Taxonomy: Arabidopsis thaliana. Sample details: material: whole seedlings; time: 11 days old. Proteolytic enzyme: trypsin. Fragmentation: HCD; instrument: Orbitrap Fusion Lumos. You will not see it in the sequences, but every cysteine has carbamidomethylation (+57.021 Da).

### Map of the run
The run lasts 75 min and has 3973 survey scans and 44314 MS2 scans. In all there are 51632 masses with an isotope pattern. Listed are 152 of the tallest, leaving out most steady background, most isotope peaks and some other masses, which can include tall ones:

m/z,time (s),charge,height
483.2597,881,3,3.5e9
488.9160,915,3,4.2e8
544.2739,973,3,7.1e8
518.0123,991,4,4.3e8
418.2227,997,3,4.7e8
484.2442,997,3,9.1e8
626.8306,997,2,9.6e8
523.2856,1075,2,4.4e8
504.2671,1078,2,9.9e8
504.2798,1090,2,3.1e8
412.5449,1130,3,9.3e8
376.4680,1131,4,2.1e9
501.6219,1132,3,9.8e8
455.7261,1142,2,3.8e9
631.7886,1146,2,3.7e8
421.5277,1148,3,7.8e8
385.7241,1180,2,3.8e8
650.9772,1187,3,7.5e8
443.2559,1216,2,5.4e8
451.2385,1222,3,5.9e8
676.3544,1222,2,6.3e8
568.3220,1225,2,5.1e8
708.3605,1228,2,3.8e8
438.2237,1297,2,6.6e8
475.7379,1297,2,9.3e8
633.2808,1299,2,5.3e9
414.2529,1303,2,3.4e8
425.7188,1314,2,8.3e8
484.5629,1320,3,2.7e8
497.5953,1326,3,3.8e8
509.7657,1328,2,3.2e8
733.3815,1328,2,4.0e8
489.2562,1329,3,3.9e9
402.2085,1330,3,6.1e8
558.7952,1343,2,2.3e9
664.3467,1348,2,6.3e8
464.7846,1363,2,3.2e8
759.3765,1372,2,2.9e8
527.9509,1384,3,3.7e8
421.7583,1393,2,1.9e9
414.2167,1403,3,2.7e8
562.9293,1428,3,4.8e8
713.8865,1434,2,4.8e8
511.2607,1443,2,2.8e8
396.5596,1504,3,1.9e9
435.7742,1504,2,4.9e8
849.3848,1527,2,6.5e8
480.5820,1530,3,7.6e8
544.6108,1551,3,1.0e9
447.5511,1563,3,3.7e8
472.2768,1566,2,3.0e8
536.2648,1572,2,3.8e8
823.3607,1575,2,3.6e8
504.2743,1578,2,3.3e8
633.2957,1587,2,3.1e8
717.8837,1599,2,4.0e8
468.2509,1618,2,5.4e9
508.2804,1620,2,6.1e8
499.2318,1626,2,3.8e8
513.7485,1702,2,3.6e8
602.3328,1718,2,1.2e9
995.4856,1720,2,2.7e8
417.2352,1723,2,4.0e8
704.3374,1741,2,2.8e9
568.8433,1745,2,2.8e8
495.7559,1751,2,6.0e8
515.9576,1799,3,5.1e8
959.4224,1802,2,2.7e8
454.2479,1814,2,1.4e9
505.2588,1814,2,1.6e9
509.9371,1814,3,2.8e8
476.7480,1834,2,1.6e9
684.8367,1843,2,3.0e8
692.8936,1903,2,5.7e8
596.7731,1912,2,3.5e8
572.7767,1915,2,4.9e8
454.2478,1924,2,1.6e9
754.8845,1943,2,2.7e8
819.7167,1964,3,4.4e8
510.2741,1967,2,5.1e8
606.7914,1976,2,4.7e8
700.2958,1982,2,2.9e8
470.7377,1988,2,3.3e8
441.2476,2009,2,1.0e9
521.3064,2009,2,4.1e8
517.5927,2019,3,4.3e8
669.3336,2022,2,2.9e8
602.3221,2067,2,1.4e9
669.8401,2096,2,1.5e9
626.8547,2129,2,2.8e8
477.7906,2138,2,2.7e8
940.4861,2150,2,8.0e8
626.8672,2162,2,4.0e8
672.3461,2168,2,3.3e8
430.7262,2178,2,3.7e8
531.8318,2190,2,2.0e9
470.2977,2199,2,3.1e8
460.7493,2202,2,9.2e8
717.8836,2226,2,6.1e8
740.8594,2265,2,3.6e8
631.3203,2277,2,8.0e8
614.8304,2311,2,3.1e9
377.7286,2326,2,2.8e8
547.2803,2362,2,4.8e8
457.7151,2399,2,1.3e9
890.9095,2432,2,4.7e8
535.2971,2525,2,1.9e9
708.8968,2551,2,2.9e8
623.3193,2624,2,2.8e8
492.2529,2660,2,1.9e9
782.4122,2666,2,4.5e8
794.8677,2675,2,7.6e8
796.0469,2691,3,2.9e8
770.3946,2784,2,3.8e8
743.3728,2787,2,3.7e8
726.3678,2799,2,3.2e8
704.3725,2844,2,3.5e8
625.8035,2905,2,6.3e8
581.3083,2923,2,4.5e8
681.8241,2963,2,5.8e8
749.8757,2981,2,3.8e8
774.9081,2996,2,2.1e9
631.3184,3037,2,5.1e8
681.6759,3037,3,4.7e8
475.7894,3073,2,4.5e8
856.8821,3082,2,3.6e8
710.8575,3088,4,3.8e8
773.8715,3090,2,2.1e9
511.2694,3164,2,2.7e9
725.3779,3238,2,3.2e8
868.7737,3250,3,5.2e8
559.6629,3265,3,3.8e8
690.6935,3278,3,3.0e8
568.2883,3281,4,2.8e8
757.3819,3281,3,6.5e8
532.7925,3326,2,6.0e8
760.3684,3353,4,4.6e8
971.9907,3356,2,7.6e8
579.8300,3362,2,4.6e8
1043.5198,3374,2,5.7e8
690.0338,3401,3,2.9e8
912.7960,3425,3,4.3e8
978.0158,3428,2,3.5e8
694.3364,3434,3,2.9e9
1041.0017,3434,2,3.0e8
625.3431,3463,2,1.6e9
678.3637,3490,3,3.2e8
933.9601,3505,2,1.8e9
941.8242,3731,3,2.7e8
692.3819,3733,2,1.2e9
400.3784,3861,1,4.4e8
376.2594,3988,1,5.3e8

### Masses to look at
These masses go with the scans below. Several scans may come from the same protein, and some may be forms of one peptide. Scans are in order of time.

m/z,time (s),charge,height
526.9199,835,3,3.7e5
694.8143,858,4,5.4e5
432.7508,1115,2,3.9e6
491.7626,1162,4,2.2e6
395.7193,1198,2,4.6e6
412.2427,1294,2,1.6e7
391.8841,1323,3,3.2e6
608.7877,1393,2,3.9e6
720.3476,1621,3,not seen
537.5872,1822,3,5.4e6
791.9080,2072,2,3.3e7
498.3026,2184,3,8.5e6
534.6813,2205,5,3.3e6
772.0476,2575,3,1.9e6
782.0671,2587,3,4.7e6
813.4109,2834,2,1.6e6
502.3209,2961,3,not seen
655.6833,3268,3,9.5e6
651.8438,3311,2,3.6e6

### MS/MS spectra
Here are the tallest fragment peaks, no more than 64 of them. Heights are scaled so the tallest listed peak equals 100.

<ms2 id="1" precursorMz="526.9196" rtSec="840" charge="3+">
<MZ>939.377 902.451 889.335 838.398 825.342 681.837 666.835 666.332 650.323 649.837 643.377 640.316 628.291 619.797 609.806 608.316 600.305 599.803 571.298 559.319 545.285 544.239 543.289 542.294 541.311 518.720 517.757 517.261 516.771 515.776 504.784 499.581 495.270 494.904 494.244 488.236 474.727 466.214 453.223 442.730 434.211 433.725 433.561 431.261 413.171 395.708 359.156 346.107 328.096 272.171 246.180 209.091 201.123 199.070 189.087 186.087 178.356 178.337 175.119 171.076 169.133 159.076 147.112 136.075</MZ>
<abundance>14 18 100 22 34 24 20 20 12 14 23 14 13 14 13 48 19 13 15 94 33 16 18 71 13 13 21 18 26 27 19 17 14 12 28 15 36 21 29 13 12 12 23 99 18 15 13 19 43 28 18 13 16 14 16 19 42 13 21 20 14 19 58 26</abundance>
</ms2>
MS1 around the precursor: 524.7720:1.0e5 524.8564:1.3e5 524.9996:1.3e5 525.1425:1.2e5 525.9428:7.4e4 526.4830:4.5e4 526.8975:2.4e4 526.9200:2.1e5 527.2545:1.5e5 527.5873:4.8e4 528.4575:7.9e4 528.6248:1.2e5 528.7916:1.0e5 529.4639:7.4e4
Peptide matches:
1. ESM[+15.9949]GQKDDIQGQVK (prob. 0.99)
Ions assigned: 889.335 -> b8-H2O | 431.261 -> y4 | 559.319 -> y5 | 542.294 -> y5-NH3 | 147.112 -> y1 | 608.316 -> y11 2+ | 515.776 -> y9 2+ | 681.837 -> y12 2+ | 186.087 -> internal GQ | 600.305 -> y11-NH3 2+ M+1 | 346.107 -> b3-H2O | 246.180 -> y2 | 902.451 -> y8 | 189.087 -> a2 | 571.298 -> y10-NH3 2+ | 649.837 -> y12-CH4SO 2+ | 199.070 -> b2-H2O | 599.803 -> y11-NH3 2+ | 442.730 -> y8-H2O 2+ | 359.156 -> internal KDD

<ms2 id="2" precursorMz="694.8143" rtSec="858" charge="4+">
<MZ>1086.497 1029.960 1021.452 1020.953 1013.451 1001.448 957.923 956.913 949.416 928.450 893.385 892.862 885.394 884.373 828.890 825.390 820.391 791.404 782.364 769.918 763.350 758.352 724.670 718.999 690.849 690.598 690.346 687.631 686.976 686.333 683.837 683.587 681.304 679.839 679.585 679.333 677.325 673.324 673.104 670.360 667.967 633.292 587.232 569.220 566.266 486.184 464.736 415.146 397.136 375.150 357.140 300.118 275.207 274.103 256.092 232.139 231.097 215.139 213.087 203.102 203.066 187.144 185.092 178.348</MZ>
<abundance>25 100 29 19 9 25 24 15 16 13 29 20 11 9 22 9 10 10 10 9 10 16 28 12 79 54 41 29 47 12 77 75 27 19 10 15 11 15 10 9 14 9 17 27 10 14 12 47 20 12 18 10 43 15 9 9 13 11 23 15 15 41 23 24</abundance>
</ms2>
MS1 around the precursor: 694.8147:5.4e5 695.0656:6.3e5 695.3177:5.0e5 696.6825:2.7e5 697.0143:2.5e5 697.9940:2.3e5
Peptide matches:
1. ETSDATLGSEENQQDKDHQCLDKK (prob. 0.90)
Ions assigned: 1029.960 -> y17 2+ | 415.146 -> b4-H2O | 686.976 -> y17 3+ | 275.207 -> y2 | 187.144 -> internal TL-CO | 1021.452 -> y17-NH3 2+ | 724.670 -> y18 3+ | 1001.448 -> y16 2+ | 1086.497 -> y18 2+ | 957.923 -> y15 2+ | 213.087 -> b2-H2O | 828.890 -> y13 2+ | 1020.953 -> y17-H2O 2+ | 587.232 -> b6-H2O | 949.416 -> y15-NH3 2+ | 758.352 -> y19 3+ | 203.102 -> a2 | 203.066 -> internal SD | 274.103 -> internal SDA | 486.184 -> b5-H2O | 667.967 -> y16 3+ | 231.097 -> b2 | 375.150 -> internal TSDA | 464.736 -> y7 2+ | 215.139 -> internal TL | 763.350 -> y12-NH3 2+ | 300.118 -> b3-H2O | 791.404 -> y6 | 256.092 -> internal SDA-H2O

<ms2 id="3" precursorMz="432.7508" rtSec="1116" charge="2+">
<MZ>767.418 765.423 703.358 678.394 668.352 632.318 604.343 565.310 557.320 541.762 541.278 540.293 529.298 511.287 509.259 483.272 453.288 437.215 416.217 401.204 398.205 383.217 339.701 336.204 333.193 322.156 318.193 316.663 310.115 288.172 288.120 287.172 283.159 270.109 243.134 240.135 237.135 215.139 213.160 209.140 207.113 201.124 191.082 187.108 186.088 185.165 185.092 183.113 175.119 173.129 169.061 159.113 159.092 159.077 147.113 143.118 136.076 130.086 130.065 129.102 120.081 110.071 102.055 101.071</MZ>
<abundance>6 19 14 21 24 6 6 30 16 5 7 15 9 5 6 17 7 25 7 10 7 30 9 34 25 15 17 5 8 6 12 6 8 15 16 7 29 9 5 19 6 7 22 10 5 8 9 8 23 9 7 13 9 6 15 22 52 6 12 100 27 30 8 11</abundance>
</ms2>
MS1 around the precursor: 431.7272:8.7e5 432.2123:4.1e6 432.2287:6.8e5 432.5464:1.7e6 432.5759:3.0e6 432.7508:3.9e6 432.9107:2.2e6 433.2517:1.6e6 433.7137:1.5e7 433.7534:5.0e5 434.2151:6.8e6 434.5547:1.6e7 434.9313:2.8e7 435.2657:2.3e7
Peptide matches:
1. VSLKFDR (prob. 0.99)
Ions assigned: 383.217 -> y6 2+ | 565.310 -> y4 | 120.081 -> imm F | 437.215 -> y3 | 175.119 -> y1 | 678.394 -> y5 | 765.423 -> y6 | 159.113 -> a2 | 187.108 -> b2 | 339.701 -> y5 2+ | 283.159 -> y4 2+

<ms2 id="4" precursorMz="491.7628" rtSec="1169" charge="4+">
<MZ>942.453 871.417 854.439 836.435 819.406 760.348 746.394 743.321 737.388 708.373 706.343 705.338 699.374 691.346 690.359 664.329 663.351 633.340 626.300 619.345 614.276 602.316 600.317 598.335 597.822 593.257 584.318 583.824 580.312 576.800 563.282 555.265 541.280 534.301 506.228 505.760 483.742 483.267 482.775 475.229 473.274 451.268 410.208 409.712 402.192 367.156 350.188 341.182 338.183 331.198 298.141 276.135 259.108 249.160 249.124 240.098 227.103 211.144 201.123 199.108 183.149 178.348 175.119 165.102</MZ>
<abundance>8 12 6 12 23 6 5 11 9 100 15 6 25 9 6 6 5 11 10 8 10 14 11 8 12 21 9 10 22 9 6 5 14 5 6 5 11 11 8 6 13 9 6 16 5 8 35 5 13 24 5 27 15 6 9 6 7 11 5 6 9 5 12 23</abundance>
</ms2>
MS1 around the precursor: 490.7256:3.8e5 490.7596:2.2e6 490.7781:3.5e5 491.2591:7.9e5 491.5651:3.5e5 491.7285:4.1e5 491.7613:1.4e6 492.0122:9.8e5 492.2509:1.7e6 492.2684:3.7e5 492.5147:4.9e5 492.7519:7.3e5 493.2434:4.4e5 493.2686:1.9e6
Peptide matches:
1. MRNPDEKPLIAPEAAPSK (prob. 0.99)
Ions assigned: 350.188 -> y7 2+ | 699.374 -> y7 | 331.198 -> y3 | 541.280 -> b9 2+ | 602.316 -> y6 | 473.274 -> y5 | 597.822 -> b10 2+ | 871.417 -> b7 | 633.340 -> b11 2+ | 743.321 -> b6 | 614.276 -> b5 | 737.388 -> b13-H2O 2+ | 584.318 -> y6-H2O | 746.394 -> b13 2+ | 341.182 -> y7-H2O 2+ | 298.141 -> internal APE | 402.192 -> b3

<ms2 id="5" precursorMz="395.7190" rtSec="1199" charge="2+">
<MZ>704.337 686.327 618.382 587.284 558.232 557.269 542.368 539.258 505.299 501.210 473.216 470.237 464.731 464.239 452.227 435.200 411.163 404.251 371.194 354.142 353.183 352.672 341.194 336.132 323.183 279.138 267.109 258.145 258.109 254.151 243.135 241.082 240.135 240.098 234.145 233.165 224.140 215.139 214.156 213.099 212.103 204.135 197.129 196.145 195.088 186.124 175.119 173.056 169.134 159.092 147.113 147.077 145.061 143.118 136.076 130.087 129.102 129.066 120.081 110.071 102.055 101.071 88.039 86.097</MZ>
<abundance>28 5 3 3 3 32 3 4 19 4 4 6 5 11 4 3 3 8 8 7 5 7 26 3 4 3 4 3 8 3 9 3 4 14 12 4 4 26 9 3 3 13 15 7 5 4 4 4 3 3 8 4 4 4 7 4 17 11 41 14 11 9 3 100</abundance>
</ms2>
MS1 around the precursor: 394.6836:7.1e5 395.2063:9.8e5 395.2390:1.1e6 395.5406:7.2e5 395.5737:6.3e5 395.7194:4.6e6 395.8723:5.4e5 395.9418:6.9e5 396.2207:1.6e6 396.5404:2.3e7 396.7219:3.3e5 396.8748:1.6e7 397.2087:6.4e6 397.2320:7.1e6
Peptide matches:
1. DGLTSLGK (prob. 0.65)
2. DGLTGLSK (prob. 0.20)
More than one sequence is compatible with the scan.
Ions assigned for the first candidate: 86.097 -> imm L/I | 505.299 -> y5 | 129.102 -> y1-H2O | 204.135 -> y2 | 404.251 -> y4 | 147.113 -> y1 | 173.056 -> b2 | 186.124 -> y2-H2O | 130.087 -> y1-NH3 | 145.061 -> a2 | 88.039 -> a1 | 618.382 -> y6 | 258.145 -> a3
Probably mixed in: LEQLFSEHGK, 3+, precursor 396.54. Ions: 243.135 -> b2 | 341.194 -> y3 | 371.194 -> b3 | 470.237 -> y4 | 557.269 -> y5 | 704.337 -> y6

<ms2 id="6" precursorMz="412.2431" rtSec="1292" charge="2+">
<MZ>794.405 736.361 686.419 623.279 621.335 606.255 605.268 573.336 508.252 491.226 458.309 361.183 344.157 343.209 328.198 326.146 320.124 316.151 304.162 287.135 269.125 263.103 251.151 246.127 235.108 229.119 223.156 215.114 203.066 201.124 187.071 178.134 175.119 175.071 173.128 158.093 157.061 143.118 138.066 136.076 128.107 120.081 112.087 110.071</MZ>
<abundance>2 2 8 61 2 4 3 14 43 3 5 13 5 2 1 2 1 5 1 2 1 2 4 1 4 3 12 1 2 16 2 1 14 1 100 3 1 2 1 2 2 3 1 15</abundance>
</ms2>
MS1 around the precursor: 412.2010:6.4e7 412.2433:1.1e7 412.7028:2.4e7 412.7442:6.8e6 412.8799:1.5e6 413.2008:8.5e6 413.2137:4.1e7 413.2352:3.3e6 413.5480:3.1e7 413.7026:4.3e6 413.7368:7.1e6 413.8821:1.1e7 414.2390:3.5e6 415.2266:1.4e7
Peptide matches:
1. HIDILGR (prob. 0.98)
Ions assigned: 110.071 -> imm H | 573.336 -> y5 | 175.119 -> y1 | 223.156 -> a2 | 686.419 -> y6 | 458.309 -> y4 | 251.151 -> b2 | 158.093 -> y1-NH3 | 112.087 -> imm R-NH3 | 328.198 -> y3-NH3 | 215.114 -> y2-NH3

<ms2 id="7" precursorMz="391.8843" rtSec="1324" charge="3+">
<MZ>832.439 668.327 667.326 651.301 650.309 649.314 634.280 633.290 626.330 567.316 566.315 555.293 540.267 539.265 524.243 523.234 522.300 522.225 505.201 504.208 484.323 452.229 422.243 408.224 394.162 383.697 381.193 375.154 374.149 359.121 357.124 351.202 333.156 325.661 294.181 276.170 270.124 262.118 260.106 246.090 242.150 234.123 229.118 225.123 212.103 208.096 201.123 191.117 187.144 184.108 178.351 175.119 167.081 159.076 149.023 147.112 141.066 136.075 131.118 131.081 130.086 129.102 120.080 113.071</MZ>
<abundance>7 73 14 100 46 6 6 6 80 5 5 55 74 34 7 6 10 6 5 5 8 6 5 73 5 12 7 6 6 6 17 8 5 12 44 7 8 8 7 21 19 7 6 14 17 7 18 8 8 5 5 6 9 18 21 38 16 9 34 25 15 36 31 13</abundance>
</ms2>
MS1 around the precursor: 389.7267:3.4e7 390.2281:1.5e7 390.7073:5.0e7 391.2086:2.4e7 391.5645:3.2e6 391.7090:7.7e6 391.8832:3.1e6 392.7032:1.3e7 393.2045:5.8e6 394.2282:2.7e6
Peptide matches:
1. LDLADKELEK (prob. 0.90)
Ions assigned: 147.112 -> y1 | 129.102 -> y1-H2O | 201.123 -> a2 | 130.086 -> y1-NH3 | 832.439 -> y7 | 229.118 -> b2
Probably mixed in: GTAFGGFK, 2+, precursor 392.70. Ions: 159.076 -> b2 | 294.181 -> y2 | 351.202 -> y3 | 408.224 -> y4 | 555.293 -> y5 | 626.330 -> y6

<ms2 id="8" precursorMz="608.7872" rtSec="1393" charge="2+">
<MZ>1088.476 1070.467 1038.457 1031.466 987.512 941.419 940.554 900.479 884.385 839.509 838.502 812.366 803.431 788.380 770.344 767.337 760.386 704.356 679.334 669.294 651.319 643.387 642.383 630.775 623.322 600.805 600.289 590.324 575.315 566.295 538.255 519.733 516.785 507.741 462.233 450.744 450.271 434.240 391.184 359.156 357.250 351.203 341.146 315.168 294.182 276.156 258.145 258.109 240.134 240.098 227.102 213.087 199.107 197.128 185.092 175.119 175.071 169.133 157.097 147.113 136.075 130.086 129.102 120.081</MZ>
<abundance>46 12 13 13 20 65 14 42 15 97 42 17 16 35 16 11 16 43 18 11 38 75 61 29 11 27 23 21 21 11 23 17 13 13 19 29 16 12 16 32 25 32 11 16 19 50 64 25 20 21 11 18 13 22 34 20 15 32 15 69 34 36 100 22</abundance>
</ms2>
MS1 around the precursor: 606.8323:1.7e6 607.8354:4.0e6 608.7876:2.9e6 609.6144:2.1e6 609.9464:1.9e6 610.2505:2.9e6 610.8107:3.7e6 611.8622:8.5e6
Peptide matches:
1. KGFNTMFDEK (prob. 0.99)
Ions assigned: 129.102 -> y1-H2O | 147.113 -> y1 | 941.419 -> b8 | 258.145 -> y2-H2O | 276.156 -> y2 | 1088.476 -> y9 | 130.086 -> y1-NH3 | 538.255 -> y4 | 120.081 -> imm F | 679.334 -> b6 | 770.344 -> y6 | 391.184 -> y3 | 884.385 -> y7 | 1031.466 -> y8 | 1070.467 -> b9 | 669.294 -> y5
Probably mixed in: ETSPVELTGER, 2+, precursor 609.30. Ions: 175.119 -> y1 | 462.233 -> y4 | 575.315 -> y5 | 704.356 -> y6 | 803.431 -> y7 | 900.479 -> y8 | 987.512 -> y9

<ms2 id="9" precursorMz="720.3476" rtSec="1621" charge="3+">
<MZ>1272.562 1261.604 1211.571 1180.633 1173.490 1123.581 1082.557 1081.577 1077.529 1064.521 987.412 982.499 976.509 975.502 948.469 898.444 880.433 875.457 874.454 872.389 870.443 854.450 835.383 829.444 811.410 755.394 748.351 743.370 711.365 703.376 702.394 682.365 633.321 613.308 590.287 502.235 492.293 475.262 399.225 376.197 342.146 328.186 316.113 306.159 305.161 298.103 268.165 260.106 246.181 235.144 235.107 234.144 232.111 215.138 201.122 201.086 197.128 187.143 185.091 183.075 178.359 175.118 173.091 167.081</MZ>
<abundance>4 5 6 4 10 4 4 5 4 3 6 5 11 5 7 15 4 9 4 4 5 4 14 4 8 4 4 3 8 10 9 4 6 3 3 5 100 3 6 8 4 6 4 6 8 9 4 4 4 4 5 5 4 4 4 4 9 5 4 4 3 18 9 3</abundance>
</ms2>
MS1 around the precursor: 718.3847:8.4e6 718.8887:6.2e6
Peptide matches:
1. RPNISNESPSELSDTELDR (prob. 0.90)
Ions assigned: 175.118 -> y1 | 898.444 -> b8 | 835.383 -> y7 | 811.410 -> b7 | 948.469 -> y8 | 1211.571 -> b11 | 633.321 -> y5 | 870.443 -> a8 | 1261.604 -> y11 | 748.351 -> y6 | 682.365 -> b6 | 880.433 -> b8-H2O | 1064.521 -> b10-H2O

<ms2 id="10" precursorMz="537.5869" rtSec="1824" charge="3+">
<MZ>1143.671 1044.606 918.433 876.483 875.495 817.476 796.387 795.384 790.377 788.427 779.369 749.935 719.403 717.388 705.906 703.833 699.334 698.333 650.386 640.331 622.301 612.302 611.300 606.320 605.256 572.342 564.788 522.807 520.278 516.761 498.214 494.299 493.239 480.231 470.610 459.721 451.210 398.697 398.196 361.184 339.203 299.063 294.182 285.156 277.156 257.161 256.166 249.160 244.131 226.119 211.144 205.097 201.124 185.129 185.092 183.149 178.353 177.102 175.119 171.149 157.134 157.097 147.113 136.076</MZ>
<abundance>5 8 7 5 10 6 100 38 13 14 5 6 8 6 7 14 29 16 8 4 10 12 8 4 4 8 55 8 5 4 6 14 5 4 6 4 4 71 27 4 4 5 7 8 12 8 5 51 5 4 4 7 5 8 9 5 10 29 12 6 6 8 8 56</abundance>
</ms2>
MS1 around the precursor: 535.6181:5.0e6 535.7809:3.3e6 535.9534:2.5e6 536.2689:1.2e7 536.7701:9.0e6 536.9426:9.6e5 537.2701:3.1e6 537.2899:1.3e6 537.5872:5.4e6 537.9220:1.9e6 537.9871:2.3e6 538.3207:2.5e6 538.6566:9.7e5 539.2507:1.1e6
Peptide matches:
1. GFYDPLQGKEDADR (prob. 0.99)
Ions assigned: 136.076 -> imm Y | 564.788 -> y10 2+ | 177.102 -> a2 | 703.833 -> y12 2+ | 790.377 -> y7 | 175.119 -> y1 | 622.301 -> y11 2+ | 918.433 -> y8 | 205.097 -> b2 | 459.721 -> y8 2+ | 339.203 -> internal PLQ | 451.210 -> y8-NH3 2+ | 605.256 -> y5 | 361.184 -> y3

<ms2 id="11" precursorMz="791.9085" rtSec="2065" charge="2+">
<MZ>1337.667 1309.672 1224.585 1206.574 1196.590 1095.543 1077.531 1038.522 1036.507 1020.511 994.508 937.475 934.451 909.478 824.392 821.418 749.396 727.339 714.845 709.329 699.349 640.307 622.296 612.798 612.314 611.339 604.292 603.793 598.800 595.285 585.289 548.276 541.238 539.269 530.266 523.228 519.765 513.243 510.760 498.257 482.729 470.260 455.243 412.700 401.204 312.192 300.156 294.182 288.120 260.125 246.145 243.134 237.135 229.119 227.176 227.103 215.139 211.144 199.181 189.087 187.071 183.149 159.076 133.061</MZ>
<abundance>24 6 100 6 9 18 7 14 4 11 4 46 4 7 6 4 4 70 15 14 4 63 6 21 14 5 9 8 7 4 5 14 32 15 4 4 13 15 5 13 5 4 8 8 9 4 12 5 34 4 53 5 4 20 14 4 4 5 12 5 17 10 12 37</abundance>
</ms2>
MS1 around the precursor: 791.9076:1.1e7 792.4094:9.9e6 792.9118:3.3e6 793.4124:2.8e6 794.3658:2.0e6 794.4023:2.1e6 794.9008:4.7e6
Peptide matches:
1. STSQHVSPITGEILN (prob. 0.99)
Ions assigned: 1224.585 -> b12 | 727.339 -> b7 | 640.307 -> b6 | 246.145 -> y2 | 937.475 -> b9 | 133.061 -> y1 | 288.120 -> internal TGE | 541.238 -> b5 | 1337.667 -> b13 | 612.798 -> b12 2+ | 229.119 -> y2-NH3 | 1095.543 -> b11 | 187.071 -> internal GE | 539.269 -> b11-H2O 2+ | 513.243 -> a5 | 709.329 -> b7-H2O | 612.314 -> a6 | 1038.522 -> b10 | 548.276 -> b11 2+ | 227.176 -> internal IL | 519.765 -> b10 2+ | 498.257 -> internal PITGE | 159.076 -> internal TG | 199.181 -> internal IL-CO | 300.156 -> internal GEI | 1020.511 -> b10-H2O | 183.149 -> internal PI-CO | 401.204 -> internal ITGE | 604.292 -> b12-H2O 2+ M+1 | 1196.590 -> a12 | 603.793 -> b12-H2O 2+ | 412.700 -> b8 2+ | 909.478 -> a9 | 1077.531 -> b11-H2O | 824.392 -> b8 | 1206.574 -> b12-H2O | 622.296 -> b6-H2O | 1309.672 -> a13 | 611.339 -> internal PITGEI | 189.087 -> b2 | 510.760 -> b10-H2O 2+ | 211.144 -> internal PI | 294.182 -> internal PIT-H2O | 243.134 -> internal EI | 312.192 -> internal PIT | 470.260 -> y4-H2O | 523.228 -> b5-H2O | 237.135 -> internal HV | 215.139 -> internal IT

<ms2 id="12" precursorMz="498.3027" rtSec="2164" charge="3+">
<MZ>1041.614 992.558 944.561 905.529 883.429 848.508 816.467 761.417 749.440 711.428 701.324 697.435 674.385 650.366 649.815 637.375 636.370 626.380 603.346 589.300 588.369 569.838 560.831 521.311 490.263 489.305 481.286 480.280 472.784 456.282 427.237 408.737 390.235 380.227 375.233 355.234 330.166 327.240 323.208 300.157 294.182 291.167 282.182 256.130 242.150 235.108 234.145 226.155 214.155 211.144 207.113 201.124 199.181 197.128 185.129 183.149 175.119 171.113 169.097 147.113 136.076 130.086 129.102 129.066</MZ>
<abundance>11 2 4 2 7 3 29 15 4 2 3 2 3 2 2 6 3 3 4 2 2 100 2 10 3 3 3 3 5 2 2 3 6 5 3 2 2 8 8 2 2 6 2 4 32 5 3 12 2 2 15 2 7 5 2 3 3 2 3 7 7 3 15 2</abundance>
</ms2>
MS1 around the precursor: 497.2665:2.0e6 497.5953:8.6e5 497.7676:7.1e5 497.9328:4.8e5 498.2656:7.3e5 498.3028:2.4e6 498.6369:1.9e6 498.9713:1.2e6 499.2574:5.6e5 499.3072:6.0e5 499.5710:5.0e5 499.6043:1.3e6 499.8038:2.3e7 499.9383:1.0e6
Peptide matches:
1. AGLIPPKPMVVVGSK (prob. 0.99)
Ions assigned: 569.838 -> y11 2+ | 242.150 -> b3 | 816.467 -> y8 | 129.102 -> y1-H2O | 226.155 -> internal PK | 1041.614 -> y10 | 521.311 -> y10 2+ | 327.240 -> a4 | 323.208 -> internal PPK | 147.113 -> y1 | 291.167 -> y3 | 390.235 -> y4 | 472.784 -> y9 2+ | 944.561 -> y9 | 408.737 -> y8 2+ | 234.145 -> y2 | 626.380 -> y12 2+ | 183.149 -> internal IP-CO | 130.086 -> y1-NH3 | 489.305 -> y5 | 560.831 -> y11-H2O 2+ | 355.234 -> b4 | 650.366 -> internal PPKPMV | 427.237 -> internal PMVV | 211.144 -> internal IP | 214.155 -> a3 | 905.529 -> b9 | 171.113 -> internal GL | 129.066 -> b2 | 588.369 -> y6 | 711.428 -> y14 2+

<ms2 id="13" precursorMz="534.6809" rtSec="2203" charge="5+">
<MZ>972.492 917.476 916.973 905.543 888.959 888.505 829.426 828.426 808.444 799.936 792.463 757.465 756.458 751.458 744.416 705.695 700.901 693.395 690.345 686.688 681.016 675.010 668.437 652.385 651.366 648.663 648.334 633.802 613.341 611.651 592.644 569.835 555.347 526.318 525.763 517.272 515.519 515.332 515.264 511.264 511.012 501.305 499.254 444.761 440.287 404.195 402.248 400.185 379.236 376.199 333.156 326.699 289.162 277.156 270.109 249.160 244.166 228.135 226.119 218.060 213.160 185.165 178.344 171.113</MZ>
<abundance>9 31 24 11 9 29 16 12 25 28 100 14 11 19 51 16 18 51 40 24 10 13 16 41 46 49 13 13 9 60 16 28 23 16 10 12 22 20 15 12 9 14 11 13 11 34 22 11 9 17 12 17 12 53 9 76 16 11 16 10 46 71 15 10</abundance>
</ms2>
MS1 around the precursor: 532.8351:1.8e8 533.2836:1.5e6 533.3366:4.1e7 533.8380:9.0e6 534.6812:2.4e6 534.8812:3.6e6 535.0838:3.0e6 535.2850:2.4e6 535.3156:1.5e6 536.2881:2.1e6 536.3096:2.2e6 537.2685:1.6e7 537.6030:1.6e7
Peptide matches:
1. IVINDGPQGCQSVYHIHVHLIGGR (prob. 0.99)
Ions assigned: 185.165 -> a2 | 611.651 -> y16 3+ | 744.416 -> y13 2+ | 213.160 -> b2 | 651.366 -> y11 2+ | 652.385 -> y6 | 917.476 -> y16 2+ M+1 | 799.936 -> y14-NH3 2+ | 569.835 -> y10 2+ | 808.444 -> y14 2+ | 916.973 -> y16 2+ | 686.688 -> y18 3+ | 402.248 -> y4 | 515.332 -> y5 | 751.458 -> y7 | 700.901 -> y12 2+ | 326.699 -> y6 2+ | 705.695 -> y19 3+ | 592.644 -> y15 3+ | 226.119 -> internal PQ | 501.305 -> y9 2+ | 444.761 -> y8 2+ | 289.162 -> y3 | 400.185 -> internal INDG | 228.135 -> internal IN | 440.287 -> b4 | 171.113 -> internal IG | 218.060 -> internal GC | 972.492 -> y17-NH3 2+ | 270.109 -> internal DGP

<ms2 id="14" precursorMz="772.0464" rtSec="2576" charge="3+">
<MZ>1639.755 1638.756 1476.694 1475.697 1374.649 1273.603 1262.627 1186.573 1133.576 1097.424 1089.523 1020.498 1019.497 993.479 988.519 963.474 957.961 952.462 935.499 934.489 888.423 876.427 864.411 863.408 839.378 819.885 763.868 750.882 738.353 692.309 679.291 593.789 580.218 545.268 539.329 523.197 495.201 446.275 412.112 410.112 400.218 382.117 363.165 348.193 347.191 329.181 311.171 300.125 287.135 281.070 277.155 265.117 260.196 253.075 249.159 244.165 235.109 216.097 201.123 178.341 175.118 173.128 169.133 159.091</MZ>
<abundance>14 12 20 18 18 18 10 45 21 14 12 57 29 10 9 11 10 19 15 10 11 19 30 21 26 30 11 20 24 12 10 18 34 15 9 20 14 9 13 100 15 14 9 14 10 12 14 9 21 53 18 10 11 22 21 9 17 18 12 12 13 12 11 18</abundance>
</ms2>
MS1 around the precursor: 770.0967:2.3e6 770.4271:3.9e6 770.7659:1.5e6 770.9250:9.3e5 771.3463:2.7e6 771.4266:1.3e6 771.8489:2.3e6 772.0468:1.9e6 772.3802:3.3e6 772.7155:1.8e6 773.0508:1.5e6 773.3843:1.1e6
Peptide matches:
1. LSQAYLYTTSPHLFSEEAEK (prob. 0.99)
Ions assigned: 1186.573 -> y10 | 819.885 -> y14 2+ | 839.378 -> y7 | 738.353 -> y13 2+ | 287.135 -> internal SQA | 1476.694 -> y13 M+1 | 952.462 -> y8 | 876.427 -> y15 2+ | 1374.649 -> y12 | 1475.697 -> y13 | 593.789 -> y10 2+ | 1273.603 -> y11 | 400.218 -> b4 | 545.268 -> y9 2+ | 311.171 -> b3-H2O | 1639.755 -> y14 M+1 | 348.193 -> internal AYL | 329.181 -> b3 | 173.128 -> a2 | 1089.523 -> y9 | 201.123 -> b2 | 692.309 -> y6 | 1638.756 -> y14 | 957.961 -> y16 2+ | 347.191 -> y3 | 993.479 -> y17 2+ | 363.165 -> internal QAY

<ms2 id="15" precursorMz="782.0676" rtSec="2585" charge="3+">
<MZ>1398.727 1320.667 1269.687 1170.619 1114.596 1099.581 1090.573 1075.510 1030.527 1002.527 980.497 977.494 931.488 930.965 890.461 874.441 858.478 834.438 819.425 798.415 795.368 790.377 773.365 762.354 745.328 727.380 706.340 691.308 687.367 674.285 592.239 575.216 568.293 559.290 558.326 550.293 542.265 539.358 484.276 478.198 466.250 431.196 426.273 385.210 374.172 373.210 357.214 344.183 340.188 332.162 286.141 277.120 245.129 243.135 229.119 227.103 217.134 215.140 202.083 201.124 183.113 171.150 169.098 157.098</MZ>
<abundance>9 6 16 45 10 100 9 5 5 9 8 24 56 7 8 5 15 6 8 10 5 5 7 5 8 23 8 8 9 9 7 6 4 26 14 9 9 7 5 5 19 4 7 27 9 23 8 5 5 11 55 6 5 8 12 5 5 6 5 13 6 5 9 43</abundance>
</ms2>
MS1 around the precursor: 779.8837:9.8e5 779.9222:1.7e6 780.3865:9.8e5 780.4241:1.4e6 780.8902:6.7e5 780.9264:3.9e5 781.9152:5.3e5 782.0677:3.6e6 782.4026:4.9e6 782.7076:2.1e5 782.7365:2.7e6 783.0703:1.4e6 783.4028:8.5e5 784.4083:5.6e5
Peptide matches:
1. GVEVVNSGGFEVAPAPFEGKPEK (prob. 0.99)
Ions assigned: 1099.581 -> y10 | 931.488 -> y8 | 286.141 -> b3 | 1170.619 -> y11 | 157.098 -> b2 | 385.210 -> b4 | 559.290 -> internal PFEGK | 977.494 -> b20-H2O 2+ | 373.210 -> y3 | 466.250 -> y8 2+ | 1269.687 -> y12 | 558.326 -> y5 | 201.124 -> internal VE-CO | 229.119 -> internal VE | 1002.527 -> y9 | 687.367 -> y6 | 374.172 -> internal PFE | 550.293 -> y10 2+ | 1398.727 -> y13 | 542.265 -> internal PAPFE | 169.098 -> internal AP | 357.214 -> a4 | 980.497 -> y19 2+ | 930.965 -> y18 2+ | 834.438 -> y7 | 277.120 -> internal FE | 484.276 -> b5 | 202.083 -> internal NS | 227.103 -> internal PE | 217.134 -> internal PF-CO | 245.129 -> internal PF | 1075.510 -> b11 | 431.196 -> internal PFEG

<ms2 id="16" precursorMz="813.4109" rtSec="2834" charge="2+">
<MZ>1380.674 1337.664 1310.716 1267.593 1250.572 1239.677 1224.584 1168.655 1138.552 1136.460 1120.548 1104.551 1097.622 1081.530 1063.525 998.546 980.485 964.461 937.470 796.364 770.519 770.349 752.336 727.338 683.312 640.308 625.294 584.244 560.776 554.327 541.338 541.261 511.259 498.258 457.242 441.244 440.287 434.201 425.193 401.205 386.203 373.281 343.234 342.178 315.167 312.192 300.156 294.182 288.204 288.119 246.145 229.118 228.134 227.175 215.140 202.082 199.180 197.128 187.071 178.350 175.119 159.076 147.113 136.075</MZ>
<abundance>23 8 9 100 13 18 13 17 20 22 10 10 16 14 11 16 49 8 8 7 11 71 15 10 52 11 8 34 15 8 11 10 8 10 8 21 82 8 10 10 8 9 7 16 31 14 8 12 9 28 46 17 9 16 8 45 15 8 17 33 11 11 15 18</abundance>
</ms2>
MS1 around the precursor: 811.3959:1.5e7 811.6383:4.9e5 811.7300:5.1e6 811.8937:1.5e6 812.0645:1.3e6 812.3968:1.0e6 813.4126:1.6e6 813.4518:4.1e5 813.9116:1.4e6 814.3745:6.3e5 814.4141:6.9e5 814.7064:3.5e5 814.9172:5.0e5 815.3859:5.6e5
Against scan 11, the neutral mass is about 43.00 Da heavier. Shared peaks include that scan's y2. Shifted by that mass, divided by the ion's charge: that scan's b5 to 584.244, b6 to 683.312, b7 to 770.349, b8 2+ to 434.201, b9 to 980.485.
Peptide matches:
1. [+43.0058]-STSQHVSPITGEILN (prob. 0.65)
Ions assigned: 1267.593 -> b12 | 770.349 -> b7 | 683.312 -> b6 | 980.485 -> b9 | 246.145 -> y2 | 584.244 -> b5 | 288.119 -> internal TGE | 1380.674 -> b13 | 1138.552 -> b11 | 187.071 -> internal GE | 229.118 -> y2-NH3 | 227.175 -> internal IL | 199.180 -> internal IL-CO | 752.336 -> b7-H2O | 560.776 -> b11-H2O 2+ | 1081.530 -> b10 | 312.192 -> internal PIT | 1250.572 -> b12-NH3 | 294.182 -> internal PIT-H2O | 159.076 -> internal TG | 1063.525 -> b10-H2O | 498.258 -> internal PITGE | 541.261 -> b10 2+ | 401.205 -> internal ITGE | 1120.548 -> b11-H2O | 425.193 -> b8-H2O 2+ | 228.134 -> y2-H2O | 300.156 -> internal GEI | 215.140 -> internal IT | 625.294 -> b12-H2O 2+ | 434.201 -> b8 2+ | 197.128 -> internal IT-H2O

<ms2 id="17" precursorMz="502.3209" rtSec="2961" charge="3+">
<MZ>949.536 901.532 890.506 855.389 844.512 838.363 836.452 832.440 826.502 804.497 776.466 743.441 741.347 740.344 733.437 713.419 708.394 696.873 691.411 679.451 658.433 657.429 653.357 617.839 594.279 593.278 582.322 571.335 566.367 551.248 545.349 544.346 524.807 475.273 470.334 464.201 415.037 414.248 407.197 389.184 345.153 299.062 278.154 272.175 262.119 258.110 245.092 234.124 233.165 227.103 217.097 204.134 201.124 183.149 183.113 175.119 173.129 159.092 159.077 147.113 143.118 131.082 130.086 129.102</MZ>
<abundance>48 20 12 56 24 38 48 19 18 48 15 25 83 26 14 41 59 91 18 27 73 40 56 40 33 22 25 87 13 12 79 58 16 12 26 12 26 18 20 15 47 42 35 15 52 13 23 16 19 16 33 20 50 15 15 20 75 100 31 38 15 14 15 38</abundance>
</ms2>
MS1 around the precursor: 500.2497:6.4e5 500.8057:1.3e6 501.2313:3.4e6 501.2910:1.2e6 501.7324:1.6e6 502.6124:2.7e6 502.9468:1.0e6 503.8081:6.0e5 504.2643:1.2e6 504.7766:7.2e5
Peptide matches:
1. GKPILGLIDQPILK (prob. 0.90)
Ions assigned: 713.419 -> y6 | 129.102 -> y1-H2O | 147.113 -> y1 | 679.451 -> b7 | 470.334 -> y4 | 826.502 -> y7 | 130.086 -> y1-NH3 | 566.367 -> b6
Probably mixed in: ISAADVLQHPWLR, 3+, precursor 502.61. Ions: 175.119 -> y1 | 201.124 -> b2 | 571.335 -> y4 | 708.394 -> y5 | 836.452 -> y6 | 949.536 -> y7

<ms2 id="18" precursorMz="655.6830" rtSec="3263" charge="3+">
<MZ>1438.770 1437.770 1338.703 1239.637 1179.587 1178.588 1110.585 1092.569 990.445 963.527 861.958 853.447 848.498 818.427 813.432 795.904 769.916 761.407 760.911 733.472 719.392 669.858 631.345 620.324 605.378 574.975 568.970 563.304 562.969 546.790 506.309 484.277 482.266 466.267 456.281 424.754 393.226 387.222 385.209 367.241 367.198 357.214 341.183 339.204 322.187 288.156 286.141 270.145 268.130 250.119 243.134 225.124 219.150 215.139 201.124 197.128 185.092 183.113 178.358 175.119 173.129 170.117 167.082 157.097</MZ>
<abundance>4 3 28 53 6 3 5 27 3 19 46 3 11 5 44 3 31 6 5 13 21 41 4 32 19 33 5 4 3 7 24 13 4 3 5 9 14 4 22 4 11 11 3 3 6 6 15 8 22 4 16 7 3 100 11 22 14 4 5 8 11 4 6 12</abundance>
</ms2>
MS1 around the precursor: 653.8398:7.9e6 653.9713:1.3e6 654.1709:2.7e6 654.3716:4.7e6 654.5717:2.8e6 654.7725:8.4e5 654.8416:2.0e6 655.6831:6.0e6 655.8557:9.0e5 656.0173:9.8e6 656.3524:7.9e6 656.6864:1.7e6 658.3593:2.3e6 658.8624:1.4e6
Peptide matches:
1. EIPSTVVFEDDKVLAFR (prob. 0.99)
Ions assigned: 215.139 -> a2 | 1239.637 -> y10 | 861.958 -> y15 2+ | 813.432 -> y14 2+ | 669.858 -> y11 2+ | 574.975 -> y15 3+ | 620.324 -> y10 2+ | 769.916 -> y13 2+ | 1338.703 -> y11 | 1092.569 -> y9 | 506.309 -> y4 | 268.130 -> internal PST-H2O | 385.209 -> internal PSTV | 719.392 -> y12 2+ | 605.378 -> y5 | 963.527 -> y8 | 243.134 -> b2 | 286.141 -> internal PST | 185.092 -> internal PS | 393.226 -> y3 | 484.277 -> internal PSTVV | 733.472 -> y6 | 157.097 -> internal PS-CO | 173.129 -> internal TV-CO | 848.498 -> y7 | 201.124 -> internal TV | 424.754 -> y7 2+ | 175.119 -> y1 | 270.145 -> internal STV-H2O | 546.790 -> y9 2+ | 225.124 -> b2-H2O | 288.156 -> internal STV | 761.407 -> y13-NH3 2+ | 167.082 -> internal PS-H2O | 322.187 -> y2 | 456.281 -> internal DKVL | 760.911 -> y13-H2O 2+ | 387.222 -> internal STVV | 367.241 -> y6 2+ | 1438.770 -> y12 M+1 | 482.266 -> y8 2+ | 183.113 -> internal TV-H2O | 631.345 -> internal PSTVVF | 1437.770 -> y12 | 853.447 -> y15-NH3 2+

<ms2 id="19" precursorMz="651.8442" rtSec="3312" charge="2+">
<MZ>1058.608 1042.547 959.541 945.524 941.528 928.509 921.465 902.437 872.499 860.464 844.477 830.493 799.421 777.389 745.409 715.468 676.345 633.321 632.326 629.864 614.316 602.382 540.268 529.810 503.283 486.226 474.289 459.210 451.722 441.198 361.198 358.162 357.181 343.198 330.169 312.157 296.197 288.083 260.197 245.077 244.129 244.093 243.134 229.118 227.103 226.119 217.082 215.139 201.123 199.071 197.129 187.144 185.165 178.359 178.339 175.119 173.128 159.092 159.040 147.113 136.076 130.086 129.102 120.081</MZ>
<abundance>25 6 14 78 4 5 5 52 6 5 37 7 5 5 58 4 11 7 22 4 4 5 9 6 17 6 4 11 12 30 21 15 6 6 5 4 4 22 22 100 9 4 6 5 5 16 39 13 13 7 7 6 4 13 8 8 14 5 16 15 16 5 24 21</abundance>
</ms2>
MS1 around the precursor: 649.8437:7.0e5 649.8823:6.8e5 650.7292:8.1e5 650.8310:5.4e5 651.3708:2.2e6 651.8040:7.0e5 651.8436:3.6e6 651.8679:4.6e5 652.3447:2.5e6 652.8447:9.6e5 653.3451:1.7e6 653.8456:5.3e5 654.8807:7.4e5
Peptide matches:
1. DEITVLENELK (prob. 0.99)
Ions assigned: 245.077 -> b2 | 945.524 -> y8 | 745.409 -> y6 | 217.082 -> a2 | 844.477 -> y7 | 441.198 -> b4-H2O | 1058.608 -> y9 | 129.102 -> y1-H2O | 260.197 -> y2 | 632.326 -> y5 | 503.283 -> y4 | 358.162 -> b3 | 147.113 -> y1 | 173.128 -> internal TV-CO | 215.139 -> internal IT | 201.123 -> internal TV | 459.210 -> b4 | 540.268 -> b5-H2O | 197.129 -> internal IT-H2O | 187.144 -> internal IT-CO | 529.810 -> y9 2+ | 243.134 -> internal EI | 130.086 -> y1-NH3 | 330.169 -> a3 | 244.093 -> internal EN | 614.316 -> y5-H2O

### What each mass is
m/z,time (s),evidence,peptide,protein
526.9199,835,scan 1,ESM[+15.9949]GQKDDIQGQVK,PPI1
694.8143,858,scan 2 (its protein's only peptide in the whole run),ETSDATLGSEENQQDKDHQCLDKK,Dentin sialophosphoprotein-like protein (Q9M1S4) (rests on one peptide)
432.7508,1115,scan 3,VSLKFDR,RPS16-1
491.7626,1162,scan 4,MRNPDEKPLIAPEAAPSK,PPI1
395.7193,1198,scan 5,DGLTSLGK (uncertain),-
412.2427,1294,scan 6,HIDILGR,HINT1 (or a close relative)
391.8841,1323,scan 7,LDLADKELEK,PPI1
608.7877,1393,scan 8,KGFNTMFDEK,PPI1
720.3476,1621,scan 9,RPNISNESPSELSDTELDR,HISN7
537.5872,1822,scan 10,GFYDPLQGKEDADR,RPS16-1
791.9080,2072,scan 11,STSQHVSPITGEILN,RPS16-1
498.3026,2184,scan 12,AGLIPPKPMVVVGSK,RPS16-1
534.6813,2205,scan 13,IVINDGPQGCQSVYHIHVHLIGGR,HINT1
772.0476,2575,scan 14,LSQAYLYTTSPHLFSEEAEK,HISN7
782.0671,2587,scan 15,GVEVVNSGGFEVAPAPFEGKPEK,PPI1
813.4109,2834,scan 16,[+43.0058]-STSQHVSPITGEILN (uncertain),"RPS16-1, if the peptide is right"
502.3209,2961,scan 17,GKPILGLIDQPILK,HISN7
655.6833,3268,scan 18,EIPSTVVFEDDKVLAFR,HINT1
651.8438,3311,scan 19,DEITVLENELK,PPI1

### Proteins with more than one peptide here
- Scans 1, 4, 7, 8, 15 and 19: 6 peptides of Proton pump-interactor 1 (PPI1, O23144). These scans cover residues 2-24, 96-105, 139-148, 232-245, 277-287 and 380-397 of its 612 residues.
- Scans 3, 10, 11 and 12: 4 peptides of Small ribosomal subunit protein bS16cy (RPS16-1, O65686). These scans cover residues 38-58, 80-94 and 99-113 of its 113 residues. Scan 16 may belong here too.
- Scans 6, 13 and 18: 3 peptides of Adenylylsulfatase HINT1 (HINT1, Q8GUN2). These scans cover residues 45-61, 91-97 and 117-140 of its 147 residues. 1 of the peptides could also come from a close relative.
- Scans 9, 14 and 17: 3 peptides of Bifunctional phosphatase IMPL2, chloroplastic (HISN7, Q6NPM8). These scans cover residues 67-85, 190-203 and 229-248 of its 346 residues.